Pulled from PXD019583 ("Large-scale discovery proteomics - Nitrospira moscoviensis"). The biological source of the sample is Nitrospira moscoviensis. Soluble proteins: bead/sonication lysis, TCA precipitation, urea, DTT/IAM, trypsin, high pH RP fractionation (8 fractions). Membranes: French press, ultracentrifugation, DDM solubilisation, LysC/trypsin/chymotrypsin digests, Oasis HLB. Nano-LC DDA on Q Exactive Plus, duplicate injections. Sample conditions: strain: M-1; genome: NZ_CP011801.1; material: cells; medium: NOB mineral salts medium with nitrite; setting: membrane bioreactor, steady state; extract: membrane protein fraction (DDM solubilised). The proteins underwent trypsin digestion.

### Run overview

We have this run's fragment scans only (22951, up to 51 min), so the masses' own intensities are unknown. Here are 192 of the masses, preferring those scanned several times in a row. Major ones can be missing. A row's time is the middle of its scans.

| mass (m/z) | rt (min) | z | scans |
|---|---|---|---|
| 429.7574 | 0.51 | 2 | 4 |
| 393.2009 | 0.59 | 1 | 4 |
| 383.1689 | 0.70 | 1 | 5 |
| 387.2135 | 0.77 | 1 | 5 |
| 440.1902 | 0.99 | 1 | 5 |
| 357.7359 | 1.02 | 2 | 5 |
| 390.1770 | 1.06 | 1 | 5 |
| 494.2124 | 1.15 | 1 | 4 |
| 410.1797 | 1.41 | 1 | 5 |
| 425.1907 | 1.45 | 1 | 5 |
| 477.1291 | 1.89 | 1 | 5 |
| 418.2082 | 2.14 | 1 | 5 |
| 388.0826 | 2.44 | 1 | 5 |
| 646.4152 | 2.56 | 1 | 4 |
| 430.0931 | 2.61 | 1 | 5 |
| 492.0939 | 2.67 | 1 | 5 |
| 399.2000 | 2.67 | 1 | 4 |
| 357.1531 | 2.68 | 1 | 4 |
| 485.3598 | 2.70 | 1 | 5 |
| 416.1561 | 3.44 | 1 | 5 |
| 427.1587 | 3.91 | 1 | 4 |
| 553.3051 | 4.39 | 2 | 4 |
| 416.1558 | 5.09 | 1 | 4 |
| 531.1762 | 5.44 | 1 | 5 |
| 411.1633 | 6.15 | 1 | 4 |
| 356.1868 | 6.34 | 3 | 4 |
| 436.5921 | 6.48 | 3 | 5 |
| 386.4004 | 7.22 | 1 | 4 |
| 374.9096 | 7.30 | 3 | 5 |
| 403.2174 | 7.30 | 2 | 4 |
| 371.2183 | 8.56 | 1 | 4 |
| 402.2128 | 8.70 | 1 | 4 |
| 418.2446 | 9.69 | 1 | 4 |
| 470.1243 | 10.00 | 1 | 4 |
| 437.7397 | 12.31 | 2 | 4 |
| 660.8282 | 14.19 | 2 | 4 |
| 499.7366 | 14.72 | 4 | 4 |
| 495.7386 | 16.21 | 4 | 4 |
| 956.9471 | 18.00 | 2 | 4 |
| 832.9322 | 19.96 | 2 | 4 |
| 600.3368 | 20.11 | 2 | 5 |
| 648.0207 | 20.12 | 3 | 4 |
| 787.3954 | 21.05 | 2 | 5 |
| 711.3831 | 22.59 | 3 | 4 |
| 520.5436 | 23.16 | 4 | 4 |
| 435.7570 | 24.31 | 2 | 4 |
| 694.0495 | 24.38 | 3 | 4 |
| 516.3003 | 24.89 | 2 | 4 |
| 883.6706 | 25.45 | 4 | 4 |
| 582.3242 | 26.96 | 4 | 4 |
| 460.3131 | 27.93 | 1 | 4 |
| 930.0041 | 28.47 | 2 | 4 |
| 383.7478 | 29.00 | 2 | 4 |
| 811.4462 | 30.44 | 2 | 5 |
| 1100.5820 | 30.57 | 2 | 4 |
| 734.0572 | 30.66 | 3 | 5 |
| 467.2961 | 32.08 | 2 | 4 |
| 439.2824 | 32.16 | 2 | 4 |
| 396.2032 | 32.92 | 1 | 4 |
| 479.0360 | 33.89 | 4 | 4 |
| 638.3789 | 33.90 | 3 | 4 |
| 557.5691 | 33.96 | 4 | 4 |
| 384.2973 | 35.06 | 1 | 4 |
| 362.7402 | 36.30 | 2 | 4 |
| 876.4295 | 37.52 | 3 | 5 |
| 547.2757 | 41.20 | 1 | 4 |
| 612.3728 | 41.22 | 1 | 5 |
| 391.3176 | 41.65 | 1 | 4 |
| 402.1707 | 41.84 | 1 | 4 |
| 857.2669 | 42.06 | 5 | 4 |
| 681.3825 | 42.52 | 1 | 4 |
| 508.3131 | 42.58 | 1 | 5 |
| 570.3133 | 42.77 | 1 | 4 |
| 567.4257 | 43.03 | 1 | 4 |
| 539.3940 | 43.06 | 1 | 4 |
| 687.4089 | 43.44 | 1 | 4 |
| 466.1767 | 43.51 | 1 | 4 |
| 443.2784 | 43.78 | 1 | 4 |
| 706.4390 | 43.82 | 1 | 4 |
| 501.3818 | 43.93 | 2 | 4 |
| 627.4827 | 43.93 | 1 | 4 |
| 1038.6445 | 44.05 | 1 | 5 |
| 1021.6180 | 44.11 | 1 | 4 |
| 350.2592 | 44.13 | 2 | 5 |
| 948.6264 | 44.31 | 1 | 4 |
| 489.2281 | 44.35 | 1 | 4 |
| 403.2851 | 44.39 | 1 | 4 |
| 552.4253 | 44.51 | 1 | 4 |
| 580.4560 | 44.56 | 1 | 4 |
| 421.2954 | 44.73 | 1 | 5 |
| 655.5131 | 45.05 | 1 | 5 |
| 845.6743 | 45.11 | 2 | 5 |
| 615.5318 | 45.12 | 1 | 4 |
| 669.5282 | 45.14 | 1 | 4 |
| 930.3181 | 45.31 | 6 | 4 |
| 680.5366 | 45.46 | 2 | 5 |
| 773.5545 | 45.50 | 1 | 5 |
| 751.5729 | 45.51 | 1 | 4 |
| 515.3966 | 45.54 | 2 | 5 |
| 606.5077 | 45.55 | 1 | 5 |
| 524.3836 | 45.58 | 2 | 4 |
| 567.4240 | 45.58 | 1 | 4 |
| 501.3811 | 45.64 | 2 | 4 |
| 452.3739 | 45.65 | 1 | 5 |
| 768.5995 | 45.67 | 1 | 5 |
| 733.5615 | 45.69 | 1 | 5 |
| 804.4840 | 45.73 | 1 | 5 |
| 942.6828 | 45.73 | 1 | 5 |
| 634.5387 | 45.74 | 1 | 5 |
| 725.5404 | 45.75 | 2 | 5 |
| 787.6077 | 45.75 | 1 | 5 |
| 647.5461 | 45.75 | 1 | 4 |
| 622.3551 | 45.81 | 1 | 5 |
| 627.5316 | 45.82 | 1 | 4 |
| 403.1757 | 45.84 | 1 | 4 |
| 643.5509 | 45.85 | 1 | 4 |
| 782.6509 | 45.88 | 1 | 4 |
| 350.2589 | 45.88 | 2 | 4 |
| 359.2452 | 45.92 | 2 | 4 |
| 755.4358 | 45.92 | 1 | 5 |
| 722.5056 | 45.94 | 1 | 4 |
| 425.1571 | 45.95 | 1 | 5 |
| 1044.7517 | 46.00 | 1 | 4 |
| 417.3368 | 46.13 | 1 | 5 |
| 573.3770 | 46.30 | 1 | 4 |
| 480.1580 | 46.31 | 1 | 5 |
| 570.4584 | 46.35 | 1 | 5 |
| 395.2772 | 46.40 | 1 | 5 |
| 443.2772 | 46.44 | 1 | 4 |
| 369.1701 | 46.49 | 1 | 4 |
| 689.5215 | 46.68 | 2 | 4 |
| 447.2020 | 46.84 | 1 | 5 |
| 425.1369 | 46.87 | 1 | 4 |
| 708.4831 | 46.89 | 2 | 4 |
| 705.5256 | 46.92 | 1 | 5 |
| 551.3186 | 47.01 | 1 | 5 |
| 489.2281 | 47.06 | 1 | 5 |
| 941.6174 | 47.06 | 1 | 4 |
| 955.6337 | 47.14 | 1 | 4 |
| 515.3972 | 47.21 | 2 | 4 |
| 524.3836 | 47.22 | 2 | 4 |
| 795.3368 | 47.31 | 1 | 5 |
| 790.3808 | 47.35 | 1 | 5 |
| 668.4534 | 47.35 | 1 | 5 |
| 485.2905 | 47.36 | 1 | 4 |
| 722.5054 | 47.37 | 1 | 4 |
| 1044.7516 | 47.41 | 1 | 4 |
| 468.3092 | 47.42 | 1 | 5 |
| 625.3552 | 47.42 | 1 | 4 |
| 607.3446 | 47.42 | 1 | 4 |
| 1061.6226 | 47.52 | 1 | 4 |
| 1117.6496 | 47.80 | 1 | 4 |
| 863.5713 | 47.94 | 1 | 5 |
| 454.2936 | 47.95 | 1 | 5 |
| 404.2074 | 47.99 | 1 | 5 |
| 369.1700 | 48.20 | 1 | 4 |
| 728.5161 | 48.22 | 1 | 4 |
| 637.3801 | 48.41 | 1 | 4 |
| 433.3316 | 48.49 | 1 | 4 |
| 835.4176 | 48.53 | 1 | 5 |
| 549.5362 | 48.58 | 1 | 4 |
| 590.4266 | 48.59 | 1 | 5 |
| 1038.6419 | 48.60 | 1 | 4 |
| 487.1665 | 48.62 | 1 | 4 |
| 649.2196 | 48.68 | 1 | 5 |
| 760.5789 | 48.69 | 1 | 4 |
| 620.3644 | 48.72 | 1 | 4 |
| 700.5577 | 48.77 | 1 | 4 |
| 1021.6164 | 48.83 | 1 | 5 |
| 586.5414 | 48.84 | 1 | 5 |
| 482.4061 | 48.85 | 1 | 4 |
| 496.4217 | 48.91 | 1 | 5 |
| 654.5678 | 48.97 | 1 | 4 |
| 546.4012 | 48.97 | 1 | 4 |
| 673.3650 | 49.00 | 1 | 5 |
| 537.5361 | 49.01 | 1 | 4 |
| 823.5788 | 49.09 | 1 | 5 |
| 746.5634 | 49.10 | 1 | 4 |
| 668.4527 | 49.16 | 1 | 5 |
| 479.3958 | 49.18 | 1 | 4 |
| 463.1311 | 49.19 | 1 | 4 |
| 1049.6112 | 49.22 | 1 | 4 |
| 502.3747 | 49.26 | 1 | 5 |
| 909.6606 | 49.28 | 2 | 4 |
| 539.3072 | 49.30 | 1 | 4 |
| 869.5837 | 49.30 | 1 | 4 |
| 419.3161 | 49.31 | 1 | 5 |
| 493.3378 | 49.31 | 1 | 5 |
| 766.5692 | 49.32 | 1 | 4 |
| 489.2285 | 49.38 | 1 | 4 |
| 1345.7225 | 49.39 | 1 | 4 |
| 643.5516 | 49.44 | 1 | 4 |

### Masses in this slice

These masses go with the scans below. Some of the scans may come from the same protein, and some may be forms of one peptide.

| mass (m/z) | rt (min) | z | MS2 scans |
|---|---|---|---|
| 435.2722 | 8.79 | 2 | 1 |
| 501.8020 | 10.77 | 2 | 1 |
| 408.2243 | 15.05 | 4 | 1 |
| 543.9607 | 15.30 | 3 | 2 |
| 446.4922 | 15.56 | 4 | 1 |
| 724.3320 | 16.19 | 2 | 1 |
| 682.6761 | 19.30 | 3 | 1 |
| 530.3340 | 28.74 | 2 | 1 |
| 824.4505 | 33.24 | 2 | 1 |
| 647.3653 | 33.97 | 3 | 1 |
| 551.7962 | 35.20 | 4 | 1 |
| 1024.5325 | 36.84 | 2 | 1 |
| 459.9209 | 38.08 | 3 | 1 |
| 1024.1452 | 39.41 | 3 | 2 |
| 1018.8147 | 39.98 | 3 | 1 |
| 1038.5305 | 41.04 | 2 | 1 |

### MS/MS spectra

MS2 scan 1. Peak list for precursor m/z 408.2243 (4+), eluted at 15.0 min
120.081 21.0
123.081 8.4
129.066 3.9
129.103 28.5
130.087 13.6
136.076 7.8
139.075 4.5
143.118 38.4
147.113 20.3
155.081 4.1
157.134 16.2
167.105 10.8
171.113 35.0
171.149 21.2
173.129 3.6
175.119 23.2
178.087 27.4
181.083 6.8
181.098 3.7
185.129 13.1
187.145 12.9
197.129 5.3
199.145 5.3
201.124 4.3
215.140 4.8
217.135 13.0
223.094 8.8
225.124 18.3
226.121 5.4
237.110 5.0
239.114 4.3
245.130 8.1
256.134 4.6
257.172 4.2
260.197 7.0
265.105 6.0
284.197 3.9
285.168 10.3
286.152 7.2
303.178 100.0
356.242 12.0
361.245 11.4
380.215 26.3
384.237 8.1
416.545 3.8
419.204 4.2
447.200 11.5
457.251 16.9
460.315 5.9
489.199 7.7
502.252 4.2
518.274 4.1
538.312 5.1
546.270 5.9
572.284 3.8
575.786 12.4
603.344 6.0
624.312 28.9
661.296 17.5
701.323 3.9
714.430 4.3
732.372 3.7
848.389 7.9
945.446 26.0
Ranked matches:
1. IAVVPFEDKRGDQR, very high
From: Lipoprotein (NITMOv2_4015, A0A0K2GHT1)
What each peak is:
ion	m/z
immonium F	120.08
a2	157.13
y1	175.12
b2	185.13
b3	284.20
y2-H2O	285.17
y2-NH3	286.15
y2	303.18
y6^2	380.22
y10^3	416.55
internal DKRG	457.25
internal PFED	489.20
y8^2	502.25
y9^2	575.79
y10^2	624.31

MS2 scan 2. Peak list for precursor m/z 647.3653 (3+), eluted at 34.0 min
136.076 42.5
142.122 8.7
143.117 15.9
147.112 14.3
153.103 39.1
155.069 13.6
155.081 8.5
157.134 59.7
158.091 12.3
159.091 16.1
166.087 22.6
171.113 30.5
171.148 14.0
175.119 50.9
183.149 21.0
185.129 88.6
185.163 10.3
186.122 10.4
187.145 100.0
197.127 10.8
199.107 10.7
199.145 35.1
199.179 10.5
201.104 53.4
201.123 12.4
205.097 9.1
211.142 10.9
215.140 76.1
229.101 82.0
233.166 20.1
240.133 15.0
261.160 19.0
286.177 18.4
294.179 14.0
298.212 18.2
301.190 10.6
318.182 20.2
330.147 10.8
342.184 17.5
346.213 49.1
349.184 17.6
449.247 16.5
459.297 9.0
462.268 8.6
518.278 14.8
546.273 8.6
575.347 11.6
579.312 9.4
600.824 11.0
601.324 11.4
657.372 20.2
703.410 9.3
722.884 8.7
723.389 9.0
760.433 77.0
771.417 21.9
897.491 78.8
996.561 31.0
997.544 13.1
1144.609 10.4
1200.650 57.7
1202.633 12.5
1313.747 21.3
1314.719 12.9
Ranked matches:
1. LAITPMIGFVHGQLLSSR, very high
From: Uncharacterized protein (NITMOv2_1266, A0A0K2G9Z6)
What each peak is:
ion	m/z
internal IG-CO	143.12
a2	157.13
y1-NH3	158.09
internal IG	171.11
y1	175.12
b2	185.13
internal IT-CO	187.15
internal IT-H2O	197.13
internal TP	199.11
internal PM-CO	201.10
internal LS	201.12
internal GF	205.10
internal IT	215.14
internal PM	229.10
internal AIT	286.18
b3	298.21
internal IGF	318.18
internal TPM	330.15
internal PMI	342.18
y3	349.18
y8^2	449.25
y4	462.27
internal PMIGF	546.27
y5	575.35
y11^2	600.82
y11^2 iso1	601.32
y12^2	657.37
y6	703.41
y13^2	722.88
y13^2 iso1	723.39
y7	760.43
y14^2	771.42
y8	897.49
y9	996.56
y11	1200.65
y12	1313.75

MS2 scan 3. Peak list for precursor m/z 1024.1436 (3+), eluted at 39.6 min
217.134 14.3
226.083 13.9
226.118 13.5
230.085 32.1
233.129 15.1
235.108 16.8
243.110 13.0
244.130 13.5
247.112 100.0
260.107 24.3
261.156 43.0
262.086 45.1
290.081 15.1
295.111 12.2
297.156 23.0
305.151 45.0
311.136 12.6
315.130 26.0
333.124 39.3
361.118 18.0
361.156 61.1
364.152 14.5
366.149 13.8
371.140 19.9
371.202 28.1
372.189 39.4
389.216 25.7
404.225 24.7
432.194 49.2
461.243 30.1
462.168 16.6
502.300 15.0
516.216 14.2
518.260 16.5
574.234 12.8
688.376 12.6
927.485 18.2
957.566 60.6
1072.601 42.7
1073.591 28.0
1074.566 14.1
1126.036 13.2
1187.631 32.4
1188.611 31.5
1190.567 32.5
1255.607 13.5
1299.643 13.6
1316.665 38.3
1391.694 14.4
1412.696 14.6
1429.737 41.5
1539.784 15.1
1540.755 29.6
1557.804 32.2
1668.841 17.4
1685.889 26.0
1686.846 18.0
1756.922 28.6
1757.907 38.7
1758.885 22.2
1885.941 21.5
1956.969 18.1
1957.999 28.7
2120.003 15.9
Ranked matches:
1. VM(+15.99)NAEMGAMYAEAQQLEDDLRWIQNK, very high
From: Corrinoid adenosyltransferase (yvqK, A0A0K2GBC6)
What each peak is:
ion	m/z
internal YA	235.11
internal QN	243.11
y2-NH3	244.13
b2	247.11
internal MGA	260.11
y2	261.16
internal M(+15.99)N	262.09
internal MY	295.11
b3-CH4SO	297.16
internal NAE	315.13
internal M(+15.99)NA	333.12
b3	361.16
internal YAE	364.15
internal AMY	366.15
y3-NH3	372.19
y3	389.22
b4	432.19
internal M(+15.99)NAE	462.17
y4	502.30
y5	688.38
y7	957.57
y8	1072.60
y18^2	1126.04
y9	1187.63
y21^2	1255.61
y10-NH3	1299.64
y10	1316.67
y11-NH3	1412.70
y11	1429.74
y12-H2O	1539.78
y12-NH3	1540.76
y12	1557.80
y13-NH3	1668.84
y13	1685.89
y14	1756.92
y15	1885.94
y16	1956.97
y17	2120.00

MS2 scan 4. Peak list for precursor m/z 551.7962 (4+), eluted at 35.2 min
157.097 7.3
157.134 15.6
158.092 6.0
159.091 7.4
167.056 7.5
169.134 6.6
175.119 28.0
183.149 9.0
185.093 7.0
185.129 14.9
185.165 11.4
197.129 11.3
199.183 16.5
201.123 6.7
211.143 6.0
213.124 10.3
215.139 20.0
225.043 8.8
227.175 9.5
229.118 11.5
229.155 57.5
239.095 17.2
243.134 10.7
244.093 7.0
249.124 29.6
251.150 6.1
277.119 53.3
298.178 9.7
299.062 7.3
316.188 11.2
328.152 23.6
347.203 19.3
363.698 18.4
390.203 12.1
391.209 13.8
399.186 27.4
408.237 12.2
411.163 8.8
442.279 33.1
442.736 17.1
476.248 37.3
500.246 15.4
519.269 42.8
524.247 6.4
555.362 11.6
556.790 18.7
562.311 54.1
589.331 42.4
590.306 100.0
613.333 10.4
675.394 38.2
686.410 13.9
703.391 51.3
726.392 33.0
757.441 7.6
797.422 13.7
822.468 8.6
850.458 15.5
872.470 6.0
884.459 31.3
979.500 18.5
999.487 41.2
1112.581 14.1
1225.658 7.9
Ranked matches:
1. RYAQALFELLDSAHIEATR, very high
From: ATP synthase subunit delta (atpH, A0A0K2G789)
What each peak is:
ion	m/z
internal AL-CO	157.13
y1-NH3	158.09
y1	175.12
internal AL	185.13
internal LL-CO	199.18
internal LD-CO	201.12
internal EL-CO	215.14
internal LL	227.18
internal LD	229.12
internal EL	243.13
internal FE-CO	249.12
internal HI	251.15
internal FE	277.12
y3	347.20
y6^2	363.70
internal LFE	390.20
b3	391.21
internal DSAH	411.16
y8^2	442.74
y4	476.25
y9^2	500.25
b4	519.27
y10^2	556.79
a5	562.31
y5	589.33
b5	590.31
y11^2	613.33
a6	675.39
b6	703.39
y6	726.39
y7	797.42
a7	822.47
b7	850.46
y8	884.46
b8	979.50
y9	999.49
y10	1112.58
y11	1225.66

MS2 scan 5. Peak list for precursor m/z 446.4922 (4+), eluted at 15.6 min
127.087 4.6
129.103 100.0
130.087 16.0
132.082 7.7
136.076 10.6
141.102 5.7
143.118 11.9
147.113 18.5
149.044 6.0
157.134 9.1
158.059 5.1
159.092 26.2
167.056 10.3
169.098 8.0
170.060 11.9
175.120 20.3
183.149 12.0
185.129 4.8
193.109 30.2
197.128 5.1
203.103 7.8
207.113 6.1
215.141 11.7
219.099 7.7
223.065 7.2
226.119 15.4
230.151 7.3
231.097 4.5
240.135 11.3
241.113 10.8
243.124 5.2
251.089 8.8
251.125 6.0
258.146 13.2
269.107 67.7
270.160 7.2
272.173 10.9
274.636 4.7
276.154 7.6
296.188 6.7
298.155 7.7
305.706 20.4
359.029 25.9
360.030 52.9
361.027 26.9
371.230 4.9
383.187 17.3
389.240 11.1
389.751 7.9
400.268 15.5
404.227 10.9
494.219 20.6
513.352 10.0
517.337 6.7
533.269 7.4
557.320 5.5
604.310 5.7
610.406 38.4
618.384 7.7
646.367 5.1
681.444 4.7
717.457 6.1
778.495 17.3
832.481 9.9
Ranked matches:
1. HMPQVTEKDVTKLEK, very high
From: Corrinoid adenosyltransferase (yvqK, A0A0K2GBC6)
What each peak is:
ion	m/z
y1-H2O	129.10
y1-NH3	130.09
y1	147.11
a2	241.11
y2-H2O	258.15
b2	269.11
y2	276.15
y3-H2O	371.23
y3	389.24
b4	494.22
y4	517.34
y5	618.38
y6	717.46
y7	832.48
Further peaks fit a co-eluting peptide: WKELPAPIKPR, 3+, precursor 445.60. Ions: y1 175.12, y2 272.17, y3 400.27, y4 513.35, y5 610.41, y6 681.44, y7 778.50

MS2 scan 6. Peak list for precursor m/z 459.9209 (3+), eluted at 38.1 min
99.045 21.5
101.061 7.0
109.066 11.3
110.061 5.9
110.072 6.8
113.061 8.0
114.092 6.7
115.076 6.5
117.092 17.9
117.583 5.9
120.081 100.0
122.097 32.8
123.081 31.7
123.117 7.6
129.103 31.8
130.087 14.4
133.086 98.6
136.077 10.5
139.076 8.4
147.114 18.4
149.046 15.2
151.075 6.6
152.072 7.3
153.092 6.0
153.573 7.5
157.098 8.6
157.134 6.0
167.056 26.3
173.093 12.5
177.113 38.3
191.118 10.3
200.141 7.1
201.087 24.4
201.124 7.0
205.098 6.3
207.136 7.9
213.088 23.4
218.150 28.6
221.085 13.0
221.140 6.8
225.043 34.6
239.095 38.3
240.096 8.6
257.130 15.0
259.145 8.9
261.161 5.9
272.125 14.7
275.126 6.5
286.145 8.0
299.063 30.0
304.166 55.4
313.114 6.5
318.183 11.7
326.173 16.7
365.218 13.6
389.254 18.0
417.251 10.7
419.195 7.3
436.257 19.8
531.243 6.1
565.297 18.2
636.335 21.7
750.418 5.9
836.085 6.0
Ranked matches:
1. VGFLPDIAEAFAK, very high
From: ATP synthase subunit delta (atpH, A0A0K2G789)
What each peak is:
ion	m/z
immonium F	120.08
a2	129.10
y1-NH3	130.09
y1	147.11
b2	157.10
y2-H2O	200.14
y2-NH3	201.12
y2	218.15
internal AEA	272.13
b3	304.17
internal GFL	318.18
internal LPD	326.17
y3	365.22
a4	389.25
b4	417.25
internal AEAF	419.20
y4	436.26
y5	565.30
y6	636.34

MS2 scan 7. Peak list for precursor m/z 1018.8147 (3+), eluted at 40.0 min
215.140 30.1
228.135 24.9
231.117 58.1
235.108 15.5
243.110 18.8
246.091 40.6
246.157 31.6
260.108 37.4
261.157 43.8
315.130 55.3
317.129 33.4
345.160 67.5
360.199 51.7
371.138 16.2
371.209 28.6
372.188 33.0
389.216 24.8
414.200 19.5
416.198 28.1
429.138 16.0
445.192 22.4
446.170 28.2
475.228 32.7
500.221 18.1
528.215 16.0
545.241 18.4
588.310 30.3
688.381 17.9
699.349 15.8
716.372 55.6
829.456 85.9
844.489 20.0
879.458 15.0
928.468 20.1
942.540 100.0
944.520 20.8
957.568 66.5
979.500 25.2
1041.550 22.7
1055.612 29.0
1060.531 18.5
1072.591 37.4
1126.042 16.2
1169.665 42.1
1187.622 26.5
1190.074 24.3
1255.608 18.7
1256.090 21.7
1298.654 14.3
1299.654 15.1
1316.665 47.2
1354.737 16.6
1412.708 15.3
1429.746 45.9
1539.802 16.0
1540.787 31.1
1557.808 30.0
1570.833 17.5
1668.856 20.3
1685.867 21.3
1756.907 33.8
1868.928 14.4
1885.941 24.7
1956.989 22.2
Against scan 3, this peptide measures about 15.99 Da lighter. The peaks in common include scan 3's y11, y12, y13, y14, y15, y16, y18^2 and y21^2. Shifted by that mass: scan 3's b3 to 345.16, b4 to 416.20.
Ranked matches:
1. VMNAEMGAMYAEAQQLEDDLRWIQNK, very high
From: Corrinoid adenosyltransferase (yvqK, A0A0K2GBC6)
What each peak is:
ion	m/z
b2	231.12
internal YA	235.11
internal QN	243.11
internal MN	246.09
internal MGA	260.11
y2	261.16
internal NAE	315.13
internal MNA	317.13
b3	345.16
y3-NH3	372.19
y3	389.22
b4	416.20
internal MNAE	446.17
b5-NH3	528.22
b5	545.24
y5	688.38
y6	844.49
y7	957.57
y17^2	1060.53
y8	1072.59
y18^2	1126.04
y9	1187.62
y20^2	1190.07
y21^2	1255.61
y10-H2O	1298.65
y10-H2O iso1	1299.65
y10	1316.67
y11	1429.75
y12-H2O	1539.80
y12-NH3	1540.79
y12	1557.81
y13-NH3	1668.86
y13	1685.87
y14	1756.91
y15-NH3	1868.93
y15	1885.94
y16	1956.99

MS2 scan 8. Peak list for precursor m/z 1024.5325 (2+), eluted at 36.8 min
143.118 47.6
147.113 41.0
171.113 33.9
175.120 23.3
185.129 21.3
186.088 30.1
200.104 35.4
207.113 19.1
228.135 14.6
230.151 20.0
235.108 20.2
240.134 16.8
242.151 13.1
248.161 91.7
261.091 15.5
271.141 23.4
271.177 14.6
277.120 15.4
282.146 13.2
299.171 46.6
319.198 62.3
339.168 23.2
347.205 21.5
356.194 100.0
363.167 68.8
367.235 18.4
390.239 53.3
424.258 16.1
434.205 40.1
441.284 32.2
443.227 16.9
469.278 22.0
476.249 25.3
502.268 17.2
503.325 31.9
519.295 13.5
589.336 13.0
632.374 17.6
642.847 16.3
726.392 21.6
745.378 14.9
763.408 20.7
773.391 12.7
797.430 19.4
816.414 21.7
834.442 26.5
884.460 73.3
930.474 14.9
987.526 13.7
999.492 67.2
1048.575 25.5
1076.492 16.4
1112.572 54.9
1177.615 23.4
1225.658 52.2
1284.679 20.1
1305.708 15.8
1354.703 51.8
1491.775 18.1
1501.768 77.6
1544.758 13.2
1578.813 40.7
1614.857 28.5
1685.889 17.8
Against scan 4, the neutral mass is about 156.11 Da lighter. Recurring here: that scan's y4, y5, y6, y7, y8, y9, y10 and y11. Moved by the same mass: that scan's b3 to 235.11 (b2 here), b4 to 363.17 (b3 here), b5 to 434.21 (b4 here).
Ranked matches:
1. YAQALFELLDSAHIEATR, very high
From: ATP synthase subunit delta (atpH, A0A0K2G789)
What each peak is:
ion	m/z
y1	175.12
a2	207.11
b2	235.11
internal AQA	271.14
y3	347.21
b3	363.17
b4	434.21
y4	476.25
y5	589.34
y6	726.39
y7	797.43
y15-H2O^2	834.44
y8	884.46
y9	999.49
y10	1112.57
y11	1225.66
y12	1354.70
y13	1501.77
y14	1614.86
y15	1685.89

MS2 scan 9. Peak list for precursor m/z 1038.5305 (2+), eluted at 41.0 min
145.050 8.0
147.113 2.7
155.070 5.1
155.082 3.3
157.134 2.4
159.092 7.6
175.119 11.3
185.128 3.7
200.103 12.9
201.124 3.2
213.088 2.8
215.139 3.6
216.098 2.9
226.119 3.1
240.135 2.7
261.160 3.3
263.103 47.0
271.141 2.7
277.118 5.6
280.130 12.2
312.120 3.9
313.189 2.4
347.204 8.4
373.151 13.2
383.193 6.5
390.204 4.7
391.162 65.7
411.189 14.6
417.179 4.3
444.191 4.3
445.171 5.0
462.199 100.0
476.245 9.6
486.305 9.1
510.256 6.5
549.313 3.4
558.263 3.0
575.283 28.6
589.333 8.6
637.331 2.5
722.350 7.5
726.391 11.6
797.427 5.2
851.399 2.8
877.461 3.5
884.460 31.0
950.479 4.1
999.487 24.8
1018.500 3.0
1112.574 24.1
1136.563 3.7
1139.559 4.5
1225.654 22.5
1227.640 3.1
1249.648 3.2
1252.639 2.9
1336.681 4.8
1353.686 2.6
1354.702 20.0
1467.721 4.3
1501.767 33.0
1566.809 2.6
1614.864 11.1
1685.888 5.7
Compared with scan 8, this peptide measures about 28.00 Da heavier. Recurring here: scan 8's y8, y9, y10, y11, y12, y13, y14 and y15. Moved by the same mass: that scan's b2 to 263.10, b3 to 391.16, b4 to 462.20.
Ranked matches:
1. (+27.99)-YAQALFELLDSAHIEATR, high
From: ATP synthase subunit delta (atpH, A0A0K2G789)
What each peak is:
ion	m/z
internal AL-CO	157.13
y1	175.12
internal AL	185.13
internal AQ	200.10
internal LF	261.16
b2	263.10
internal AQA	271.14
internal FE	277.12
internal QAL	313.19
y3	347.20
b3-H2O	373.15
internal LFE	390.20
b3	391.16
b4-H2O	444.19
b4-NH3	445.17
b4	462.20
y4	476.25
b5	575.28
y5	589.33
b6	722.35
y6	726.39
y7	797.43
b7	851.40
y8	884.46
y9	999.49
y10	1112.57
y11	1225.65
y12-H2O	1336.68
y12	1354.70
y13	1501.77
y14	1614.86
y15	1685.89

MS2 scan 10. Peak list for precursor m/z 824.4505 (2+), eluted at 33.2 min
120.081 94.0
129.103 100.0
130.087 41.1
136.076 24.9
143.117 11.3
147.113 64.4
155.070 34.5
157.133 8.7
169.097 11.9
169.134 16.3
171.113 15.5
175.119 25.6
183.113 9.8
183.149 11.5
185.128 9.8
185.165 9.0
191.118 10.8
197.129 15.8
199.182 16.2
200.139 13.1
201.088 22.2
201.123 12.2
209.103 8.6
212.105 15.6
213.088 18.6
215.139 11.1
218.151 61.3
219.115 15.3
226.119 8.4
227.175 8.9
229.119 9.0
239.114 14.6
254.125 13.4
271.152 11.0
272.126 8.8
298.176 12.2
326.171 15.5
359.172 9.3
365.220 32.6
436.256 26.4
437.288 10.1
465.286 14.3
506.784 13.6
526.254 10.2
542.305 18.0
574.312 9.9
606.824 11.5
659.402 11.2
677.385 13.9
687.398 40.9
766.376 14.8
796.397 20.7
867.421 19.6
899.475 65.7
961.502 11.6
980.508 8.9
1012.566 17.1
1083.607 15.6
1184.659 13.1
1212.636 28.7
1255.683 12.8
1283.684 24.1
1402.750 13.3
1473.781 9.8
Relative to scan 6, the neutral mass is about 270.15 Da heavier. Shared peaks include that scan's y1, y2, y3 and y4. Shifted by that mass: scan 6's b3 to 574.31 (b5 here), b4 to 687.40 (b6 here).
Ranked matches:
1. NRVGFLPDIAEAFAK, very high
From: ATP synthase subunit delta (atpH, A0A0K2G789)
What each peak is:
ion	m/z
immonium F	120.08
y1-H2O	129.10
y1-NH3	130.09
y1	147.11
internal IA-CO	157.13
internal IA	185.13
internal AF-CO	191.12
y2-H2O	200.14
internal AE	201.09
y2-NH3	201.12
internal PD	213.09
y2	218.15
internal AF	219.12
internal DI	229.12
b2-NH3	254.13
b2	271.15
internal AEA	272.13
internal LPD	326.17
y3	365.22
y4	436.26
b9^2	506.78
internal PDIAE	526.25
b10^2	542.31
b5	574.31
b11^2	606.82
a6	659.40
b6	687.40
b8	899.48
y9	961.50
b9	1012.57
b10	1083.61
b11	1212.64
a12	1255.68
b12	1283.68

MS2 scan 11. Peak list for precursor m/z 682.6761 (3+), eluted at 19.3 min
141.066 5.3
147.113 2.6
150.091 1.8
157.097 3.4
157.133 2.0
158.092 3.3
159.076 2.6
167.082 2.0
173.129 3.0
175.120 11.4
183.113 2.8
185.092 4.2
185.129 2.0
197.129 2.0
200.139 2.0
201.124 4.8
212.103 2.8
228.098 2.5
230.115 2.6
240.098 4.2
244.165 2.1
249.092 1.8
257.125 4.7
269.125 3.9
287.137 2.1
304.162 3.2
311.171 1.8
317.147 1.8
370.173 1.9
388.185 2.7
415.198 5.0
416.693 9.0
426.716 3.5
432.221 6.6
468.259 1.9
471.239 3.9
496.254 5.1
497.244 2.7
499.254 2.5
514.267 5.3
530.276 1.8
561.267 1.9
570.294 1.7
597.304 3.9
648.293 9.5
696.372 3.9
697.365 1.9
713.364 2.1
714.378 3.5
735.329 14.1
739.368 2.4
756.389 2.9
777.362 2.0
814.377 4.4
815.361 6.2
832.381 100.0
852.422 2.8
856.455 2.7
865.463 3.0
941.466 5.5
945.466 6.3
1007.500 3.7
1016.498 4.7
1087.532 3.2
Ranked matches:
1. GTQQVTVSSAAALPSSEQER, very high
From: ATP synthase subunit delta (atpH, A0A0K2G789)
What each peak is:
ion	m/z
b2-H2O	141.07
internal PS-CO	157.10
internal AL-CO	157.13
y1-NH3	158.09
b2	159.08
internal PS-H2O	167.08
internal VT-CO	173.13
y1	175.12
internal VT-H2O	183.11
internal PS	185.09
internal AL	185.13
internal VT	201.12
internal TQ-H2O	212.10
internal TQ	230.12
internal QQ	257.13
b3-H2O	269.13
b3	287.14
y2	304.16
internal SSAA	317.15
b4	415.20
y7^2	416.69
y3	432.22
b5-H2O	496.25
b5-NH3	497.24
b5	514.27
y4	561.27
b6-H2O	597.30
y5	648.29
b7-H2O	696.37
b7-NH3	697.37
b7	714.38
y6	735.33
y7-H2O	814.38
y7-NH3	815.36
y7	832.38
b10-H2O	941.47
y8	945.47
y9	1016.50
y10	1087.53

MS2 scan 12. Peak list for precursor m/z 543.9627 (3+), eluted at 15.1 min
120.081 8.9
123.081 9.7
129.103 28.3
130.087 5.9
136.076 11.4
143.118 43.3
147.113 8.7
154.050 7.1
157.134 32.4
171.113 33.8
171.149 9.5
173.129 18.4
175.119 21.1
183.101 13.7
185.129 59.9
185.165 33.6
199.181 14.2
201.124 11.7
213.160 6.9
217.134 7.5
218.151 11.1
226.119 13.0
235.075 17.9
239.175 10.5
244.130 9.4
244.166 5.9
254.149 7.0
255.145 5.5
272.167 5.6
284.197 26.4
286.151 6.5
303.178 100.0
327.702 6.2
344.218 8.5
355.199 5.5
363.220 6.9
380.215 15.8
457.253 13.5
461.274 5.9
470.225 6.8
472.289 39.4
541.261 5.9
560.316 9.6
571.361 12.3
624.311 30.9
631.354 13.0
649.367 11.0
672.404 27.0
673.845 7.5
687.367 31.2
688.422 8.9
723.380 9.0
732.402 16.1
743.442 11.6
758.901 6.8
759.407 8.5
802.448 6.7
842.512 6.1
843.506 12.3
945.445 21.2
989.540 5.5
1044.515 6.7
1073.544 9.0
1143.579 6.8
Same neutral mass as scan 1, in a different charge state and at about the same time. Shared peaks include that scan's b2, b3, y1, y2, y6^2 and y10^2.
Ranked matches:
1. IAVVPFEDKRGDQR, very high
From: Lipoprotein (NITMOv2_4015, A0A0K2GHT1)
What each peak is:
ion	m/z
immonium F	120.08
a2	157.13
y1	175.12
b2	185.13
b3	284.20
y2-NH3	286.15
y2	303.18
y6^2	380.22
internal DKRG	457.25
y10^2	624.31
y11^2	673.85
y12^2	723.38
y13^2	758.90
y13^2 iso1	759.41
Further peaks fit a co-eluting peptide: LVSM(+15.99)ITEGVPEKDAK, 3+, precursor 544.96. Ions: y1 147.11, b2 213.16, y2 218.15, y4 461.27, b5 560.32, y6 687.37, y10 1073.54

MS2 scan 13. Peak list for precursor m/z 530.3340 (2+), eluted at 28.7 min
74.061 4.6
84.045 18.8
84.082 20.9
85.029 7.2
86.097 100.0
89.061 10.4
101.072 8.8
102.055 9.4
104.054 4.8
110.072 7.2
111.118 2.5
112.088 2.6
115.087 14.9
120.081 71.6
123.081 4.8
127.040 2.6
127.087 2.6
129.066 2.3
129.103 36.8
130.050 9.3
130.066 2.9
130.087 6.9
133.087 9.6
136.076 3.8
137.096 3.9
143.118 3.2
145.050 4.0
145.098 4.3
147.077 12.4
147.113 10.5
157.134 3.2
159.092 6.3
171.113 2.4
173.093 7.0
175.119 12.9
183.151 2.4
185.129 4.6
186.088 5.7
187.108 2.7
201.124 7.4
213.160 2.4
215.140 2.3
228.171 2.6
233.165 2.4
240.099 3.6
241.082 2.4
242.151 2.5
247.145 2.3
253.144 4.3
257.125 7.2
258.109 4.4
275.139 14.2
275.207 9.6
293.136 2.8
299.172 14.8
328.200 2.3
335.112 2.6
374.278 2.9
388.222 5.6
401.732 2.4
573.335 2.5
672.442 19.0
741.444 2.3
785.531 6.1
Ranked matches:
1. (+27.99)-VFLGQLVKK, high
From: ATP synthase subunit delta (atpH, A0A0K2G789)
What each peak is:
ion	m/z
immonium Q-NH3	84.05
immonium K-NH3	84.08
immonium L/I	86.10
immonium Q	101.07
immonium F	120.08
y1-H2O	129.10
y1-NH3	130.09
internal LG-CO	143.12
y1	147.11
internal LG	171.11
internal GQ	186.09
internal LV	213.16
internal VK	228.17
internal QL	242.15
a2	247.15
b2-H2O	257.13
b2	275.14
y2	275.21
internal LGQ	299.17
y3	374.28
b3	388.22
y6	672.44
y7	785.53

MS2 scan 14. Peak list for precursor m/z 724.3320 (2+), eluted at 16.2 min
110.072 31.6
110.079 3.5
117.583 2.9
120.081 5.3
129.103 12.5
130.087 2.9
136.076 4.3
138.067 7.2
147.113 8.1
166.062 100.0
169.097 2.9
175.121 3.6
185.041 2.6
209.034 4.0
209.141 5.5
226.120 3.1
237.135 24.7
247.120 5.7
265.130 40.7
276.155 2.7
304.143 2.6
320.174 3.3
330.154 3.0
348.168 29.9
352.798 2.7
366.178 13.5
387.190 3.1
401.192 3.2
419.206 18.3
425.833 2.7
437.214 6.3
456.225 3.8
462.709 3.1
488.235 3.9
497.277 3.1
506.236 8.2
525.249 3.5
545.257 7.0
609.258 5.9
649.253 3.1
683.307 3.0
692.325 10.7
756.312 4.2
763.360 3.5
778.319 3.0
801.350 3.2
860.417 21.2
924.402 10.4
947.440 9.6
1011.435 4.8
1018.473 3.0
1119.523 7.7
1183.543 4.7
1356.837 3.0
Ranked matches:
1. (+27.99)-HVTASPAFGM(+15.99)EEK, high
From: ATP synthase subunit delta (atpH, A0A0K2G789)
What each peak is:
ion	m/z
immonium H	110.07
immonium F	120.08
y1-H2O	129.10
y1-NH3	130.09
a1	138.07
y1	147.11
b1	166.06
internal PA	169.10
a2	237.14
b2-H2O	247.12
b2	265.13
y2	276.16
b3-H2O	348.17
b3	366.18
y3-H2O	387.19
b4-H2O	419.21
b4	437.21
y8^2	462.71
y4-CH4SO	488.24
y9^2	506.24
y5-CH4SO	545.26
y5	609.26
b7	692.33
y6	756.31
y7-CH4SO	763.36
y8-CH4SO	860.42
y8	924.40
y9-CH4SO	947.44
y9	1011.44
y11	1183.54

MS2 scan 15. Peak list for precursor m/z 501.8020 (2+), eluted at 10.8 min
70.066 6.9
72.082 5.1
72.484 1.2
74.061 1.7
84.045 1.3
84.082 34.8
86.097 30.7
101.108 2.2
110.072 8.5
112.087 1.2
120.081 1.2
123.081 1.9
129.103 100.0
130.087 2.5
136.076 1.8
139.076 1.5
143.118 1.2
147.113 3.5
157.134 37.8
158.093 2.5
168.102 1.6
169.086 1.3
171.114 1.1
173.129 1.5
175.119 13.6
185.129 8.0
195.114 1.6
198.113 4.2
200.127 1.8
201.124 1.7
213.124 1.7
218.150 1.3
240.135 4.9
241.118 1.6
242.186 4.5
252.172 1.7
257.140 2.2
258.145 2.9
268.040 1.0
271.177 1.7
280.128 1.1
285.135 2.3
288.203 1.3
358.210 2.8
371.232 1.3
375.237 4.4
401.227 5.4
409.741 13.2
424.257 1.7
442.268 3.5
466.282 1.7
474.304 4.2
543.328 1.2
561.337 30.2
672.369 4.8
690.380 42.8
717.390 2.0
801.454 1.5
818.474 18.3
Ranked matches:
1. ALKESVSLR, very high
From: ATP synthase subunit delta (atpH, A0A0K2G789)
What each peak is:
ion	m/z
immonium V	72.08
immonium E-H2O	84.05
immonium K-NH3	84.08
immonium L/I	86.10
immonium K	101.11
immonium R-NH3	112.09
a2	157.13
y1-NH3	158.09
internal SL-CO	173.13
y1	175.12
b2	185.13
internal SL	201.12
b4-NH3^2	213.12
internal KE-H2O	240.14
internal LK	242.19
internal KE	258.15
y2-NH3	271.18
y2	288.20
internal LKE	371.23
y3	375.24
y7-NH3^2	401.23
y7^2	409.74
b4-H2O	424.26
b4	442.27
y8^2	466.28
y4	474.30
y5-H2O	543.33
y5	561.34
y6-H2O	672.37
y6	690.38
y7-NH3	801.45
y7	818.47

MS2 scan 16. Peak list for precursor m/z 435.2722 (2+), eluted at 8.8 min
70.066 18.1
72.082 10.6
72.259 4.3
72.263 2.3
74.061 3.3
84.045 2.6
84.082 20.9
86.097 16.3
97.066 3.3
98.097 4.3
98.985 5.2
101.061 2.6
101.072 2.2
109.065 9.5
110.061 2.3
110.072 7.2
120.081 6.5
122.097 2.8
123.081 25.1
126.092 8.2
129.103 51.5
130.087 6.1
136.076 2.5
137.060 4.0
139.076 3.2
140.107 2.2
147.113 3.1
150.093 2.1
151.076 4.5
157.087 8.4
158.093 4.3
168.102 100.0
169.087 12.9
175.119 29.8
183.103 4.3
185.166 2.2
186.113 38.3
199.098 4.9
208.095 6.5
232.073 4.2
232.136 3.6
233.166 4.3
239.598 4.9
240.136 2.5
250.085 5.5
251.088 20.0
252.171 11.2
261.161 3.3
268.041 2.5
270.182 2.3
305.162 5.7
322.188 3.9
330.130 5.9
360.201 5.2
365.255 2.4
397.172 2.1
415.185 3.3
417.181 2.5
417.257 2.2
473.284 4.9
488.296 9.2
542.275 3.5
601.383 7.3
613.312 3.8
Ranked matches: unknown

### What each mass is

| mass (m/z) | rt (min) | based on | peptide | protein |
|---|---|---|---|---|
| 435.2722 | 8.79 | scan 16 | unassigned | - |
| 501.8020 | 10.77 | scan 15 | ALKESVSLR | atpH |
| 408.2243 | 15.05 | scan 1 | IAVVPFEDKRGDQR | Lipoprotein (A0A0K2GHT1) |
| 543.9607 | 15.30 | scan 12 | IAVVPFEDKRGDQR | Lipoprotein (A0A0K2GHT1) |
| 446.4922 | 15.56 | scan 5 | HMPQVTEKDVTKLEK | yvqK |
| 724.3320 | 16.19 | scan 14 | (+27.99)-HVTASPAFGM(+15.99)EEK | atpH |
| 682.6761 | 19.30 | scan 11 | GTQQVTVSSAAALPSSEQER | atpH |
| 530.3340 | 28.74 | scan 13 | (+27.99)-VFLGQLVKK | atpH |
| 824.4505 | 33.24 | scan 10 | NRVGFLPDIAEAFAK | atpH |
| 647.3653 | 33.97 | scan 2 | LAITPMIGFVHGQLLSSR | Uncharacterized protein (A0A0K2G9Z6) |
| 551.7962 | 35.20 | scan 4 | RYAQALFELLDSAHIEATR | atpH |
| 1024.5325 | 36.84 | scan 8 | YAQALFELLDSAHIEATR | atpH |
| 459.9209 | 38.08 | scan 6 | VGFLPDIAEAFAK | atpH |
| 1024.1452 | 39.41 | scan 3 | VM(+15.99)NAEMGAMYAEAQQLEDDLRWIQNK | yvqK |
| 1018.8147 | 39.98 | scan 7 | VMNAEMGAMYAEAQQLEDDLRWIQNK | yvqK |
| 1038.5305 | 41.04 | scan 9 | (+27.99)-YAQALFELLDSAHIEATR | atpH |

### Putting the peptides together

- Scans 3, 5 and 7: 2 peptides of Corrinoid adenosyltransferase (yvqK, A0A0K2GBC6). These scans cover residues 49-74 and 92-106 of its 198 residues.
- Scans 4, 6, 8, 9, 10, 11, 13, 14 and 15: 8 peptides of ATP synthase subunit delta (atpH, A0A0K2G789). These scans cover residues 28-46, 55-76, 95-118 and 125-144 of its 198 residues.